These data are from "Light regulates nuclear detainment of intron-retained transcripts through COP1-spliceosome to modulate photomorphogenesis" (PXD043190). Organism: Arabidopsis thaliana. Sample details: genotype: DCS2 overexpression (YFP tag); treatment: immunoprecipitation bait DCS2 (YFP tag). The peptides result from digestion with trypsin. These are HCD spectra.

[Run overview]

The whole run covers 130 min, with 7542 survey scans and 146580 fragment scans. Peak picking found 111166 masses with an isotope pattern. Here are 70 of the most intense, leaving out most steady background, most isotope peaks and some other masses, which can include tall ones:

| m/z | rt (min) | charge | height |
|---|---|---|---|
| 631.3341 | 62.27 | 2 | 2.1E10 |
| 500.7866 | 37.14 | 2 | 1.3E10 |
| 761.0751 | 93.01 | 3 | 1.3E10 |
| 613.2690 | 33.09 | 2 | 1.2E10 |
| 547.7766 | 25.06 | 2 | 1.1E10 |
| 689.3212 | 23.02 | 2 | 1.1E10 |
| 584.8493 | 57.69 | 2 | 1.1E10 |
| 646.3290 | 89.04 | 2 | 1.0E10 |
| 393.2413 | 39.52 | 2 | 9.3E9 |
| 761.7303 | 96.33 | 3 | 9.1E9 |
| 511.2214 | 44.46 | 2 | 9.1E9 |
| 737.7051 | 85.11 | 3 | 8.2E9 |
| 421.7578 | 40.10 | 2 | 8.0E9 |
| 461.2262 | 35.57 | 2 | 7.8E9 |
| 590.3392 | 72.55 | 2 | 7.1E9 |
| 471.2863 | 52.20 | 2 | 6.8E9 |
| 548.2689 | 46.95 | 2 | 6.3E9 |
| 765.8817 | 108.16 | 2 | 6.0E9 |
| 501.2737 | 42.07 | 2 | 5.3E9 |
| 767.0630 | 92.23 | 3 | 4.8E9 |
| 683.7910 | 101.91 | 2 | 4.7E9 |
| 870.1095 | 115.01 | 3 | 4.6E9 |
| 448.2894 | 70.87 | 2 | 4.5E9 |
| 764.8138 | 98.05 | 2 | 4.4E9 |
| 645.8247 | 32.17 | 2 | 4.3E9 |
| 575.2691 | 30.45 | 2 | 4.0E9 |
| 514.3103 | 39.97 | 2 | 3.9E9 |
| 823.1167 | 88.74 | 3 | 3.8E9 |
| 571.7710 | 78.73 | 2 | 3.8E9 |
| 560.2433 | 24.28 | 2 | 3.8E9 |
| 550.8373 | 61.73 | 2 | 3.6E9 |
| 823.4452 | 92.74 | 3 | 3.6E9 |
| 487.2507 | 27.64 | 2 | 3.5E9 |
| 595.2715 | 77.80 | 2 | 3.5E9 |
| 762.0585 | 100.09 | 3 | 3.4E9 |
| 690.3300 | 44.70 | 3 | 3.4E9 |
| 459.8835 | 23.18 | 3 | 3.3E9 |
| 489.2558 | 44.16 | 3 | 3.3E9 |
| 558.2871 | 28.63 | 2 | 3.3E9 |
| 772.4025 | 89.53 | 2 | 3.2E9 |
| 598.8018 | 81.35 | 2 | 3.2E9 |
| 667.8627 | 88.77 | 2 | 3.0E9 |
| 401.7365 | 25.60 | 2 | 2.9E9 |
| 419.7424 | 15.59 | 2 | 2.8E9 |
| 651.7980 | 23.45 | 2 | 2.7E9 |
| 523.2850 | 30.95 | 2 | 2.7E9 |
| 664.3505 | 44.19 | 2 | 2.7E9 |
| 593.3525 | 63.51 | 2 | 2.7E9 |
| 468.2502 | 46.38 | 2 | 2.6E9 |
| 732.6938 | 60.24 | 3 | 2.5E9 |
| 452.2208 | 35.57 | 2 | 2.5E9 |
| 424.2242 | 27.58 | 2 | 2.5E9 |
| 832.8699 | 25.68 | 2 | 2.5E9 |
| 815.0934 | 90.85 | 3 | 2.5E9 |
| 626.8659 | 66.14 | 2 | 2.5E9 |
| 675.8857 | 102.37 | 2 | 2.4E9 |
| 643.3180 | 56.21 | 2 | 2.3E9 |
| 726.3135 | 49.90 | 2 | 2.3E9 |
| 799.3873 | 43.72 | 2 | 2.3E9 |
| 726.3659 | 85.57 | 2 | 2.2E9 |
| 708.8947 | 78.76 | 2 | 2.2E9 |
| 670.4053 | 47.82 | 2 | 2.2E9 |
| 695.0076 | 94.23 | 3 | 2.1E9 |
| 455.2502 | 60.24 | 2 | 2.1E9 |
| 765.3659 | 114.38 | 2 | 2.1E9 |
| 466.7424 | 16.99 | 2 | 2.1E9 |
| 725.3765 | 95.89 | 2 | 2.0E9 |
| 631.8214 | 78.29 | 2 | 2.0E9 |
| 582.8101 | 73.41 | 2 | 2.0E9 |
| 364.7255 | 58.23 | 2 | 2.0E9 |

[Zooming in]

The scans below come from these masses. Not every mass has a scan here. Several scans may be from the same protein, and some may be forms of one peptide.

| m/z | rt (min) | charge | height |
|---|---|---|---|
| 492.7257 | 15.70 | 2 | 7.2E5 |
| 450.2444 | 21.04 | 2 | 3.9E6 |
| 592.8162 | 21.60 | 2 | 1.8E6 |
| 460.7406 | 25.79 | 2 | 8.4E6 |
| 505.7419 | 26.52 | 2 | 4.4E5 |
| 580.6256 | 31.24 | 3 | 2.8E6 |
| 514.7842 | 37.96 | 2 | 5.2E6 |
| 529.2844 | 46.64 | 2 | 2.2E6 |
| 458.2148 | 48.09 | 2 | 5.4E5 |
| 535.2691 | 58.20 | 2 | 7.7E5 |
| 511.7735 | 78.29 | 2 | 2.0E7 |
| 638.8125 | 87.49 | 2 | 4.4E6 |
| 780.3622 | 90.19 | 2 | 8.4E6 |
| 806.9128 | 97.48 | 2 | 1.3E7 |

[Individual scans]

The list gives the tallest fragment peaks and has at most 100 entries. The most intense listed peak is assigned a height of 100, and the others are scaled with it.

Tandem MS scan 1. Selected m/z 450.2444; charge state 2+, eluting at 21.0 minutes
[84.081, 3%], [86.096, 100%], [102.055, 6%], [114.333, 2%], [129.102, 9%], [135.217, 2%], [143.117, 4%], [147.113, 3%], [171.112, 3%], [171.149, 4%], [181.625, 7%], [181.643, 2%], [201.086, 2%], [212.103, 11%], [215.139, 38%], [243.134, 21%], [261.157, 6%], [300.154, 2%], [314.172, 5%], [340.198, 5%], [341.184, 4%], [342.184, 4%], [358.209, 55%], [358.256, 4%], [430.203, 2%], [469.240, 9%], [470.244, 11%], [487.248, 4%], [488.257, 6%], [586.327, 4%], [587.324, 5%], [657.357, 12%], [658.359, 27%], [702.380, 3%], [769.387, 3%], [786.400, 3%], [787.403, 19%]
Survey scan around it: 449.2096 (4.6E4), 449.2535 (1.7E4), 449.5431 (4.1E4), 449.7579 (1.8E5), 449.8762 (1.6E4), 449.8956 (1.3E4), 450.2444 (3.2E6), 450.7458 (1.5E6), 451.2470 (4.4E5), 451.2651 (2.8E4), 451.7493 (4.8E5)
Ions assigned:
86.096: L/I immonium
358.209: y3+
215.139: a2+
243.134: b2+
657.357: y6+
212.103: int. PN
469.240: y4-H2O+
129.102: y1-H2O+
102.055: E immonium
261.157: y2+
340.198: y3-H2O+
314.172: b3+
143.117: int. AV-CO
487.248: y4+
341.184: y3-NH3+
147.113: y1+
84.081: K-NH3 immonium
171.112: int. AV
786.400: y7+
300.154: int. EAV
201.086: int. EA
Candidates, best first:
1. IEAVEPNK (very high, 99%)

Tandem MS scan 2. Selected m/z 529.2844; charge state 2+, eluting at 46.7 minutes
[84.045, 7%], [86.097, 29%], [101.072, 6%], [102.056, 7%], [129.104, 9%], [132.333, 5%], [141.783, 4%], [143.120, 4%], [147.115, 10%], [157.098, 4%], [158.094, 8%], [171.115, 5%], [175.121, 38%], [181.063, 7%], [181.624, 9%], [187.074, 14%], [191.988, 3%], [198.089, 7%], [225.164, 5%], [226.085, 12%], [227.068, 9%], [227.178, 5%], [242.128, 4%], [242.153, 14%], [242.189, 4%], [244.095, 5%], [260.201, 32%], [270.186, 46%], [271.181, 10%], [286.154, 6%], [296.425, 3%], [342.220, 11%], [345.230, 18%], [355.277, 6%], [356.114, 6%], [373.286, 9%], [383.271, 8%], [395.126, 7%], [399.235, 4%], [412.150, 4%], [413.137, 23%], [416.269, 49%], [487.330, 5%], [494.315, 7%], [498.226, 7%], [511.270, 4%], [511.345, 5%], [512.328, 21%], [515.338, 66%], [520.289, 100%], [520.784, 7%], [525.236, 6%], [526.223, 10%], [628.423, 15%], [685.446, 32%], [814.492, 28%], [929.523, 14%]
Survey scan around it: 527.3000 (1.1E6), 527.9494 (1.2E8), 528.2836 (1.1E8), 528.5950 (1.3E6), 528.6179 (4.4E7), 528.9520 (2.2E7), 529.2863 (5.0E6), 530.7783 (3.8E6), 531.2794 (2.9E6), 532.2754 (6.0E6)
Ions assigned:
520.289: precursor-H2O++
515.338: y5+
416.269: y4+
270.186: int. GLV
175.121: y1+
685.446: y7+
86.097: L/I immonium
814.492: y8+
413.137: b4-NH3+
345.230: y3+
628.423: y6+
187.074: int. EG
242.153: int. AGI
929.523: y9+
226.085: b2-H2O+
271.181: y2-NH3+
526.223: b5-NH3+
227.068: b2-NH3+
158.094: y1-NH3+
84.045: E-H2O immonium
520.784: precursor-NH3++
102.056: E immonium
101.072: a1+
525.236: b5-H2O+
356.114: b3-NH3+
244.095: b2+
171.115: int. GL
412.150: b4-H2O+
143.120: int. GL-CO
Candidates, best first:
1. QDEGLVAGIR (very high, 99%)

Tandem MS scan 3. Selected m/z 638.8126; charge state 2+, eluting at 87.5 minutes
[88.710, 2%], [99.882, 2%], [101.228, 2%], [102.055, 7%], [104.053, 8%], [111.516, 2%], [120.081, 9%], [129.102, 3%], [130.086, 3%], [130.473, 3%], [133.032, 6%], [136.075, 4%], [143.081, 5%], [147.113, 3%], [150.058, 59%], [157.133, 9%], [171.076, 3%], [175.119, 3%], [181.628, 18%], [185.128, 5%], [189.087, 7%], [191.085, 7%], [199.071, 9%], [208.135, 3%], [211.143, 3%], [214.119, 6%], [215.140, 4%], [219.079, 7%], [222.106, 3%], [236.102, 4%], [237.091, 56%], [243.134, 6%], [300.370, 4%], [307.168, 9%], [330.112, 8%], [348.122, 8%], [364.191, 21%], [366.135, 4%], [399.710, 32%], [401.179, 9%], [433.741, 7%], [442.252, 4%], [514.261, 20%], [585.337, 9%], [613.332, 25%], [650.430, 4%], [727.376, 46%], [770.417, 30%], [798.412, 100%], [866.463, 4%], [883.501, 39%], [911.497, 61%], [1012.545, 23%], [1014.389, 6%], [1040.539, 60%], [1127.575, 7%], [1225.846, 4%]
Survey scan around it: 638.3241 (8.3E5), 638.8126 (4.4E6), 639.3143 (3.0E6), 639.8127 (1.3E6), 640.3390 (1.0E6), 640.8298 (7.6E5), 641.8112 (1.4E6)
Ions assigned:
798.412: b7+
911.497: b8+
1040.539: b9+
150.058: y1+
237.091: y2+
727.376: b6+
883.501: a8+
399.710: b7++
770.417: a7+
613.332: b5+
1012.545: a9+
364.191: b6++
514.261: b4+
585.337: a5+
157.133: int. AI-CO
401.179: b3+
307.168: b5++
104.053: M immonium
348.122: y3-H2O+
1127.575: b10+
219.079: y2-H2O+
102.055: E immonium
243.134: int. EI
214.119: int. VN
185.128: int. AI
366.135: y3+
215.140: int. EI-CO
Candidates, best first:
1. RDEIVNAIESM (very high, 99%)

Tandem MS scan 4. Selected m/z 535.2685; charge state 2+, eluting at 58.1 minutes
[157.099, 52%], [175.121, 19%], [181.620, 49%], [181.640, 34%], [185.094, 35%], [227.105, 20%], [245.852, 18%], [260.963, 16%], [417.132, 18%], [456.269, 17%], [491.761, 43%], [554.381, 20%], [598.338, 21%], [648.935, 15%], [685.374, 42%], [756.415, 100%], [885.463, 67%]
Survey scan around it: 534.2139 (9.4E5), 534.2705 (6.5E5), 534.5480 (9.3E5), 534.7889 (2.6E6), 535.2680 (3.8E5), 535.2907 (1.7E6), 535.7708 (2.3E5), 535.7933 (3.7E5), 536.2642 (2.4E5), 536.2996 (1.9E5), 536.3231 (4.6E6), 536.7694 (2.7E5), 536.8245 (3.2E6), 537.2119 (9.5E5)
Ions assigned:
756.415: y6+
885.463: y7+
157.099: a2+
491.761: y8++
685.374: y5+
185.094: b2+
598.338: y4+
227.105: int. PE
175.121: y1+
Candidates, best first:
1. SPEASYFLR (very high, 99%)

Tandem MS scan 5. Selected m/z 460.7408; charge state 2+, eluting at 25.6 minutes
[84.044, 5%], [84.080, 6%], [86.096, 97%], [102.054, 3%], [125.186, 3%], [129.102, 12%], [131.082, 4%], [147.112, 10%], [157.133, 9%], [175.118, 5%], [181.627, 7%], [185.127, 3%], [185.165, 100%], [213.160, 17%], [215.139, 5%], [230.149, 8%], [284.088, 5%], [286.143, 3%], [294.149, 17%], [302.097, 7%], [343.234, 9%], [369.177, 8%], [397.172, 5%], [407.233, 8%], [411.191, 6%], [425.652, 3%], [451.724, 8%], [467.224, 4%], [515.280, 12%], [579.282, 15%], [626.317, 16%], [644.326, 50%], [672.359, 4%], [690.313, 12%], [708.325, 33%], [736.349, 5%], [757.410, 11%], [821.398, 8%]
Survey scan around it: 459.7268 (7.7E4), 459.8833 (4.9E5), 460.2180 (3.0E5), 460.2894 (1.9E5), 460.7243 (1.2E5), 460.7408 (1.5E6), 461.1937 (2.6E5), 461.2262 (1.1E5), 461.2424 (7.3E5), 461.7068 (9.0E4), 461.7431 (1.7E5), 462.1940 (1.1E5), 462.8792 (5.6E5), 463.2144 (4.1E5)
Ions assigned:
185.165: a2+
86.096: L/I immonium
644.326: y6-CH4SO+
708.325: y6+
213.160: b2+
294.149: y2+
579.282: y5+
129.102: y1-H2O+
690.313: y6-H2O+
515.280: y5-CH4SO+
757.410: y7-CH4SO+
147.112: y1+
343.234: y3-CH4SO+
230.149: y2-CH4SO+
407.233: y3+
302.097: int. EGD
84.080: K-NH3 immonium
284.088: int. EGD-H2O
84.044: E-H2O immonium
102.054: E immonium
Candidates, best first:
1. VIEGDLM[Oxidation]K (very high, 98%)

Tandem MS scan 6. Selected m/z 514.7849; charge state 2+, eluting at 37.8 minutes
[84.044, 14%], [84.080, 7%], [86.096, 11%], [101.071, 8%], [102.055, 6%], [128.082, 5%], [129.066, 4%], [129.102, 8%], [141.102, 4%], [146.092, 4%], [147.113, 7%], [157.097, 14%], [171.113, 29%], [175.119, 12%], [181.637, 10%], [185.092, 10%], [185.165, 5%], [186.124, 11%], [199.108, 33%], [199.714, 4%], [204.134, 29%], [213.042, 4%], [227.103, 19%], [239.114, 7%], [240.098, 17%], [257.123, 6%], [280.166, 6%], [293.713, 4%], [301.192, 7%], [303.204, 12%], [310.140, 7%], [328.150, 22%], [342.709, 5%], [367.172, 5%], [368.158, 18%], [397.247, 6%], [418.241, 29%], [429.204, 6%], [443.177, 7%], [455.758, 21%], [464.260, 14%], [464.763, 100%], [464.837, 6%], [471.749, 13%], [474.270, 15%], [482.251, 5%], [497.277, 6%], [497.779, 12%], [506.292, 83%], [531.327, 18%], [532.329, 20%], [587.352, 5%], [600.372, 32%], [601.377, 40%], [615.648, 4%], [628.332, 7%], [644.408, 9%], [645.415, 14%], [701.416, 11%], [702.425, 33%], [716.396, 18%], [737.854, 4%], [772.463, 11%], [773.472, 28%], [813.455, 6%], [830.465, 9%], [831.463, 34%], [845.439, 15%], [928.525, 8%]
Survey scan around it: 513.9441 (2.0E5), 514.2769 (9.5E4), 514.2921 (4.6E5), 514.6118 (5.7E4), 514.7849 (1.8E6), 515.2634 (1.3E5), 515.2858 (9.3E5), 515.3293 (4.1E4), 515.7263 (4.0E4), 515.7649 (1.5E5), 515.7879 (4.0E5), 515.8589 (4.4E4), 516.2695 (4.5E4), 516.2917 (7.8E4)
Ions assigned:
199.108: b2+
600.372: y6+
204.134: y2+
171.113: a2+
328.150: b3+
84.044: E-H2O immonium
464.260: y9++
303.204: y3+
186.124: y2-H2O+
86.096: L/I immonium
701.416: y7+
830.465: y8+
129.102: y1-H2O+
310.140: b3-H2O+
84.080: K-NH3 immonium
147.113: y1+
102.055: E immonium
397.247: int. PSLV
Candidates, best first:
1. TPETPSLVGK (very high, 99%)

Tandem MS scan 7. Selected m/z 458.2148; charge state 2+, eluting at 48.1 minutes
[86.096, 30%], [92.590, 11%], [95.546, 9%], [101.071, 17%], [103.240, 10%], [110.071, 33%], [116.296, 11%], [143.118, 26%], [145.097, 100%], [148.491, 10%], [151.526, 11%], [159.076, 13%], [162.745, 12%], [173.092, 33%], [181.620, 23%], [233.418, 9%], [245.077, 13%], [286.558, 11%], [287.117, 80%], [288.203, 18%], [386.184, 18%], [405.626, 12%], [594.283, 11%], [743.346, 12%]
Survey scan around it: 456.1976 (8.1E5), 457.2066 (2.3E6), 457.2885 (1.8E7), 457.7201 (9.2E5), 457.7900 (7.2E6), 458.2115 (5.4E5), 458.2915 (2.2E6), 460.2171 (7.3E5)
Ions assigned:
145.097: a2+
287.117: y2+
110.071: H immonium
173.092: b2+
86.096: L/I immonium
386.184: y3+
245.077: int. DE
743.346: y6+
Candidates, best first:
1. TADELVHM (low, 40%)

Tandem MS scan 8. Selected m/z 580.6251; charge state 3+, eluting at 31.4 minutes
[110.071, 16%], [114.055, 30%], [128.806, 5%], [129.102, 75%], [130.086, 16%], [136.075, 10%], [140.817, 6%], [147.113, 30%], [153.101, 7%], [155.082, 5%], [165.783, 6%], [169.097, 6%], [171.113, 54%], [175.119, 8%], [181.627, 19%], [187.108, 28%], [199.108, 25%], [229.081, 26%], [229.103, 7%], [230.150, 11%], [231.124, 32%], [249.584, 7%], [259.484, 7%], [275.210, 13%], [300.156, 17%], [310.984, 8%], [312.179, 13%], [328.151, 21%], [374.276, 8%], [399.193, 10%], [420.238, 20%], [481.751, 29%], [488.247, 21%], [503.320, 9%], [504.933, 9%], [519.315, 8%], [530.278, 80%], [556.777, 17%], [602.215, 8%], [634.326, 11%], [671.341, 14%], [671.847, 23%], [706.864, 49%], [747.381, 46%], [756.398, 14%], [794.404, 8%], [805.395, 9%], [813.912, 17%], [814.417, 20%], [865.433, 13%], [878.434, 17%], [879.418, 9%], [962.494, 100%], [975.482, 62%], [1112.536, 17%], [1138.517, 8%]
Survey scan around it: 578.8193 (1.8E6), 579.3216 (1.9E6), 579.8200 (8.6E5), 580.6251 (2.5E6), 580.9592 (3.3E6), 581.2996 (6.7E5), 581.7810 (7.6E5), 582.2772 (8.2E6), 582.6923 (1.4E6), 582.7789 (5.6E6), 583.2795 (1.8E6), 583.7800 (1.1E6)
Ions assigned:
129.102: y1-H2O+
975.482: y8+
171.113: int. VA
706.864: y12++
747.381: y6+
114.055: b1+
147.113: y1+
229.081: b2+
671.847: y11++ iso1
328.151: b3+
488.247: y8++
814.417: y14++ iso1
813.912: y14++
300.156: a3+
556.777: y9++
1112.536: y9+
878.434: y7+
130.086: y1-NH3+
110.071: H immonium
756.398: y13++
671.341: y11++
275.210: y2+
230.150: int. TK
399.193: b4+
805.395: y14-NH3++
503.320: y4+
374.276: y3+
602.215: int. PMEDE
Candidates, best first:
1. [Acetyl]-ADVATKHPMEDEVKK (very high, 99%)

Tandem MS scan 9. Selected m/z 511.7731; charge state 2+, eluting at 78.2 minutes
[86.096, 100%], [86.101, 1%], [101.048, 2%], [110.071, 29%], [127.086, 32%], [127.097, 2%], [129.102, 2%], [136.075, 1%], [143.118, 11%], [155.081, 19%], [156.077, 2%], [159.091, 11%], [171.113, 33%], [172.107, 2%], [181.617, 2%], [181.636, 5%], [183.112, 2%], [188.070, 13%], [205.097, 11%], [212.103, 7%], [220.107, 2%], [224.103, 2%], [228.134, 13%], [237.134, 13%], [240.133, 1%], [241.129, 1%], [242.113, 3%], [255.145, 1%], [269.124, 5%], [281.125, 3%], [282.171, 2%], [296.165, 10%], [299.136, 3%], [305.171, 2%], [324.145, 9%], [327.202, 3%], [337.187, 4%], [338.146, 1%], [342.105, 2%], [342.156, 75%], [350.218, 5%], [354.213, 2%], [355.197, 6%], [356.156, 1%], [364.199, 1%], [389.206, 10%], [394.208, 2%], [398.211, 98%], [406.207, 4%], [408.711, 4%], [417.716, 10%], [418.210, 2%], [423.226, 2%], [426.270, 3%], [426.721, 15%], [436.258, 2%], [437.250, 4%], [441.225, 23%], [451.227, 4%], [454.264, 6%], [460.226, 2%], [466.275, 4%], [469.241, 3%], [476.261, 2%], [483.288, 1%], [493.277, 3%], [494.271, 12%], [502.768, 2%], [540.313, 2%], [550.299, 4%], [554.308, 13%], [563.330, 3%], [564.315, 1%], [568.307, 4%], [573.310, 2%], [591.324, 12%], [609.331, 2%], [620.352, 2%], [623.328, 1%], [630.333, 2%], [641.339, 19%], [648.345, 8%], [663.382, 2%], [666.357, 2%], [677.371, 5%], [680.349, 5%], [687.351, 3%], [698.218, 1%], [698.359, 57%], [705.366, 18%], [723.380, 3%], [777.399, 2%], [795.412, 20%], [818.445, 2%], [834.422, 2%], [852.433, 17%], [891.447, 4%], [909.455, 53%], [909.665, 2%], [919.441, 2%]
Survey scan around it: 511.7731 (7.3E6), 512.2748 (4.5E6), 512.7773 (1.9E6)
Ions assigned:
86.096: L/I immonium
398.211: y7++
342.156: y2+
698.359: y6+
909.455: y9+
171.113: b2+
127.086: int. GP-CO
110.071: H immonium
441.225: y3+
795.412: y7+
155.081: int. GP
641.339: y5+
852.433: y8+
426.721: y8++
228.134: b3+
554.308: y4+
237.134: int. VH
591.324: int. PGSIVH
159.091: W immonium
143.118: a2+
205.097: y1+
417.716: y8-H2O++
389.206: y7-H2O++
324.145: y2-H2O+
212.103: int. GGP
454.264: int. PGSIV
355.197: int. PGSI
680.349: y6-H2O+
350.218: int. IVH
269.124: int. GGPG
437.250: int. SIVH
451.227: b6-H2O+
891.447: y9-H2O+
242.113: int. PGS
469.241: b6+
299.136: int. GPGS
777.399: y7-H2O+
834.422: y8-H2O+
224.103: int. PGS-H2O
818.445: b9+
502.768: precursor-H2O++
663.382: b8-H2O+
364.199: b5-H2O+
564.315: b7-H2O+
623.328: y5-H2O+
Candidates, best first:
1. LGGPGSIVHW (very high, 99%)

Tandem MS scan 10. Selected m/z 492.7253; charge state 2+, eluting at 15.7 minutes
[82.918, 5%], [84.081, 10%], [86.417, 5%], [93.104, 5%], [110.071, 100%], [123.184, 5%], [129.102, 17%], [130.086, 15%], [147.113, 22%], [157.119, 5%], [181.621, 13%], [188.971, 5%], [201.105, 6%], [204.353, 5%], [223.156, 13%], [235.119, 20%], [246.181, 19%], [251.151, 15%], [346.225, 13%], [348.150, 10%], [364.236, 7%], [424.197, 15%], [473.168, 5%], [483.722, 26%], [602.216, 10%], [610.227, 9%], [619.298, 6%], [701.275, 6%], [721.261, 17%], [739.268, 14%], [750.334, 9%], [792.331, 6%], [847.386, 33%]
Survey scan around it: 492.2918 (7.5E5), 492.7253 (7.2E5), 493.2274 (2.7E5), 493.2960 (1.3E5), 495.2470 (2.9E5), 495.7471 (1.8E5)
Ions assigned:
110.071: H immonium
847.386: y7+
483.722: precursor-H2O++
147.113: y1+
235.119: b2+
246.181: y2+
129.102: y1-H2O+
721.261: b6-H2O+
424.197: y7++
130.086: y1-NH3+
739.268: b6+
602.216: int. PMEDE
348.150: b3-H2O+
84.081: K-NH3 immonium
610.227: b5+
750.334: y6+
619.298: y5+
473.168: int. PMED
Candidates, best first:
1. HPMEDEVK (very high, 99%)

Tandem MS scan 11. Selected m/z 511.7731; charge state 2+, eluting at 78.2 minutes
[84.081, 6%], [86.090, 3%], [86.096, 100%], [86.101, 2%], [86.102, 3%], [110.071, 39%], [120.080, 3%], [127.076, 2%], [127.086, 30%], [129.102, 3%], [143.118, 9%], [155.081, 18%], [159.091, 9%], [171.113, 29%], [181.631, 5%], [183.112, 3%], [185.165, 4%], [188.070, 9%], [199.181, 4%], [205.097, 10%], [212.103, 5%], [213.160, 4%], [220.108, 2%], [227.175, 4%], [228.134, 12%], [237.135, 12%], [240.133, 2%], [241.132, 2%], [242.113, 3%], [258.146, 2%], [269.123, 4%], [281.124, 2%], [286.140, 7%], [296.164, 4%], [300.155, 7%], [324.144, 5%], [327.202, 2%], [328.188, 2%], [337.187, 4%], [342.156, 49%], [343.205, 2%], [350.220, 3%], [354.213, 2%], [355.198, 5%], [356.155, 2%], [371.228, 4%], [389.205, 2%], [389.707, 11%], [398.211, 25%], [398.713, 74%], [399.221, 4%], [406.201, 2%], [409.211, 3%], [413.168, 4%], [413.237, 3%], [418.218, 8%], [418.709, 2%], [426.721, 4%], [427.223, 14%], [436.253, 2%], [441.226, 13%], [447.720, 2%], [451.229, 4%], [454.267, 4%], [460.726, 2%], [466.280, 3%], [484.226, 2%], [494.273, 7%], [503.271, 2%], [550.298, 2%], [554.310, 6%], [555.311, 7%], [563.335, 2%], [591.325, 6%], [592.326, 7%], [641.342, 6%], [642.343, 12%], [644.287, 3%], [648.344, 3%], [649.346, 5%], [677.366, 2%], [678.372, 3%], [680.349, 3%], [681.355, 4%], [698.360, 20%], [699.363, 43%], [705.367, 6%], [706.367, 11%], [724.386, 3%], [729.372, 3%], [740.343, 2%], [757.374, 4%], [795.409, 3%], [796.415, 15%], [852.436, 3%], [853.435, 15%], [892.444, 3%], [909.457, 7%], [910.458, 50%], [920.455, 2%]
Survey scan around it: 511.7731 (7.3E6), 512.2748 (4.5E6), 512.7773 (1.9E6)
The same precursor as scan 9 and at about the same time. The peaks in common include scan 9's y4+, y5+, y6+, y7+, y7++, y8+, y8++ and y9+.
Ions assigned:
86.096: L/I immonium
342.156: y2+
110.071: H immonium
171.113: b2+
398.211: y7++
698.360: y6+
441.226: y3+
228.134: b3+
205.097: y1+
143.118: a2+
159.091: W immonium
909.457: y9+
591.325: int. PGSIVH
641.342: y5+
554.310: y4+
212.103: int. GGP
355.198: int. PGSI
324.144: y2-H2O+
454.267: int. PGSIV
451.229: b6-H2O+
269.123: int. GGPG
426.721: y8++
852.436: y8+
795.409: y7+
242.113: int. PGS
350.220: int. IVH
680.349: y6-H2O+
240.133: int. GSI-H2O
389.205: y7-H2O++
258.146: int. GSI
Candidates, best first:
1. LGGPGSIVHW (very high, 99%)

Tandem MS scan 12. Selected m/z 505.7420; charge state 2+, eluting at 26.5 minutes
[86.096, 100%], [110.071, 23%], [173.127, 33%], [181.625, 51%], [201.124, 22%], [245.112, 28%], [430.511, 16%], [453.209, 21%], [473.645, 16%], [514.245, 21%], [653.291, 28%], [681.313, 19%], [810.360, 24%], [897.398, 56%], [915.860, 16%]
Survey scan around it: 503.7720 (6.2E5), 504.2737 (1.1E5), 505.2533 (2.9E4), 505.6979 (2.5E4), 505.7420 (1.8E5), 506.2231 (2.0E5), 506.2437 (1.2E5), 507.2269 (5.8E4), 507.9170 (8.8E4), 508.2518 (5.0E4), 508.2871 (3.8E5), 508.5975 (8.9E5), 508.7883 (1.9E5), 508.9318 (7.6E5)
Ions assigned:
86.096: L/I immonium
897.398: y8+
173.127: a2+
245.112: y2+
810.360: y7+
110.071: H immonium
201.124: b2+
453.209: y4+
681.313: y6+
Candidates, best first:
1. ISEEVAHPE (very high, 99%)

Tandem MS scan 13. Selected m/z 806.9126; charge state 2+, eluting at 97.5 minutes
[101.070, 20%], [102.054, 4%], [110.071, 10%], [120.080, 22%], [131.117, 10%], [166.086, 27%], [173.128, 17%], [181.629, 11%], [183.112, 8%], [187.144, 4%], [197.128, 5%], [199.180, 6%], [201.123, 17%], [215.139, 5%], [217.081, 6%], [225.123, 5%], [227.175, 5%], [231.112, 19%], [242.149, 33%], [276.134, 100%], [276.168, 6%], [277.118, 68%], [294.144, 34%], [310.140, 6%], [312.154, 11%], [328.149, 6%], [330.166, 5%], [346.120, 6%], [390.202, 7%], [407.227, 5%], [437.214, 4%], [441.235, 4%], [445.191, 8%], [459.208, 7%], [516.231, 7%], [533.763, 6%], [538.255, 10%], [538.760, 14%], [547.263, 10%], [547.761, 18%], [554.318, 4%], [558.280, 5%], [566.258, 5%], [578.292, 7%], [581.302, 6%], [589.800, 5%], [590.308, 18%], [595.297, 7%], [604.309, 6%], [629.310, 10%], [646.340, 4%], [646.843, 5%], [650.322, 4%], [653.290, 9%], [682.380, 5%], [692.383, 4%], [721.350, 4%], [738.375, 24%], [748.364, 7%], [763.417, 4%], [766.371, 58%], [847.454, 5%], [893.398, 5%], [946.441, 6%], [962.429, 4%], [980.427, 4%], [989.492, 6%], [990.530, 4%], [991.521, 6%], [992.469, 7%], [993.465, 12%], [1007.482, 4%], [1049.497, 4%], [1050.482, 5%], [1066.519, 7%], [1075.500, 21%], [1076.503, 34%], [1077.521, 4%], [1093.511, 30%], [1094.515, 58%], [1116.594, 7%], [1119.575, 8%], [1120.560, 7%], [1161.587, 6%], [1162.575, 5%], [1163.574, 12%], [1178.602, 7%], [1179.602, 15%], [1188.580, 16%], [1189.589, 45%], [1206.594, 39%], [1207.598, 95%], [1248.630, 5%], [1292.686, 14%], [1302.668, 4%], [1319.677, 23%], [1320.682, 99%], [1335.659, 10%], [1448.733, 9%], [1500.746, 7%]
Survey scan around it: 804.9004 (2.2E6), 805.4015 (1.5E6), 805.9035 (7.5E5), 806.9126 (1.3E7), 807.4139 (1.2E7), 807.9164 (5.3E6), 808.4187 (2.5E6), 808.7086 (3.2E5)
Ions assigned:
276.134: y2-H2O+
277.118: y2-NH3+
766.371: b7+
1206.594: b11+
294.144: y2+
1093.511: b10+
166.086: y1+
738.375: a7+
1319.677: b12+
120.080: F immonium
1075.500: b10-H2O+
101.070: Q immonium
173.128: a2+
201.123: b2+
1188.580: b11-H2O+
312.154: b3-H2O+
538.255: b10-H2O++
629.310: b6+
547.263: b10++
110.071: H immonium
183.112: b2-H2O+
445.191: int. SEEV
390.202: y3-NH3+
992.469: b9+
1178.602: a11+
748.364: b7-H2O+
459.208: b4+
328.149: int. PET
310.140: int. PET-H2O
330.166: b3+
682.380: int. PETLLQ
407.227: y3+
847.454: y7+
558.280: b5+
554.318: int. PETLL
441.235: int. PETL
437.214: int. EVAH
102.054: E immonium
Candidates, best first:
1. ISEEVAHPETLLQF (very high, 99%)

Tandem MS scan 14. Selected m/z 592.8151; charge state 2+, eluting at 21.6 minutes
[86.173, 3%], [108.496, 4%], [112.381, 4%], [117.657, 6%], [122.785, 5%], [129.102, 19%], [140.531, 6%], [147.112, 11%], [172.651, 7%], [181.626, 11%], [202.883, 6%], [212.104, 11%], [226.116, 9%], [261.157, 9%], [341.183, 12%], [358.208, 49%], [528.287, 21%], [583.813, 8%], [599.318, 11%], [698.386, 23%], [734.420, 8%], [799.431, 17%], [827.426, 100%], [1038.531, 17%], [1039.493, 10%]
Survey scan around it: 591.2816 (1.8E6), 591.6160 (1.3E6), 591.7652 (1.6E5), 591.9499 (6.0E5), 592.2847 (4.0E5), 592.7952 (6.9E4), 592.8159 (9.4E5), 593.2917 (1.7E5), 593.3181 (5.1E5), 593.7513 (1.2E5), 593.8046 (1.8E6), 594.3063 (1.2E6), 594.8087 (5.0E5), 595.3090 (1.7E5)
Compared with scan 1, this peptide measures about 285.14 Da heavier. Recurring here: scan 1's y1+, y2+ and y3+. Moved by the same mass: that scan's b2+ to 528.287 (b4+ here), b3+ to 599.318 (b5+ here).
Ions assigned:
827.426: b7+
358.208: y3+
698.386: b6+
528.287: b4+
129.102: y1-H2O+
1038.531: b9+
799.431: a7+
341.183: y3-NH3+
599.318: b5+
147.112: y1+
212.104: int. PN
261.157: y2+
583.813: precursor-H2O++
Candidates, best first:
1. ERIEAVEPNK (very high, 99%)

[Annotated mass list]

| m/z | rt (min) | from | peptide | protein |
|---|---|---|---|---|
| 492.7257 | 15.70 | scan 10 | HPMEDEVK | MLP28 |
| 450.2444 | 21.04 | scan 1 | IEAVEPNK | MLP28 |
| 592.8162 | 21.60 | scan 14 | ERIEAVEPNK | MLP28 |
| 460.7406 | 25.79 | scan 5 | VIEGDLM[Oxidation]K | MLP28 (or a close relative) |
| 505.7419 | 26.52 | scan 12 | ISEEVAHPE | MLP28 (or a close relative) |
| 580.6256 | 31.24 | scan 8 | [Acetyl]-ADVATKHPMEDEVKK | MLP28 |
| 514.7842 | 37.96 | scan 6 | TPETPSLVGK | MLP28 |
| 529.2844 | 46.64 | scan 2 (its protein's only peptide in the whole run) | QDEGLVAGIR | OOP (rests on one peptide) |
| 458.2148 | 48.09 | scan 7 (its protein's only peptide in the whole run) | TADELVHM (only a guess) | MRL7, if the peptide is right (rests on one peptide) |
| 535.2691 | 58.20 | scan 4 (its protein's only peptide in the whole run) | SPEASYFLR | PCMP-A6 (rests on one peptide) |
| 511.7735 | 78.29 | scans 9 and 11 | LGGPGSIVHW | MLP28 |
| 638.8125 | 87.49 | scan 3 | RDEIVNAIESM | PAP11 |
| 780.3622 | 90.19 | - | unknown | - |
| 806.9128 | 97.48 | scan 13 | ISEEVAHPETLLQF | MLP28 (or a close relative) |

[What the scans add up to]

- Scans 1, 5, 6, 8, 9, 10, 11, 12, 13 and 14: 9 peptides of MLP-like protein 28 (MLP28, Q9SSK9). These scans cover residues 2-16, 106-113, 144-157, 178-187, 252-261 and 290-299 of its 335 residues. 3 of the peptides could also come from a close relative.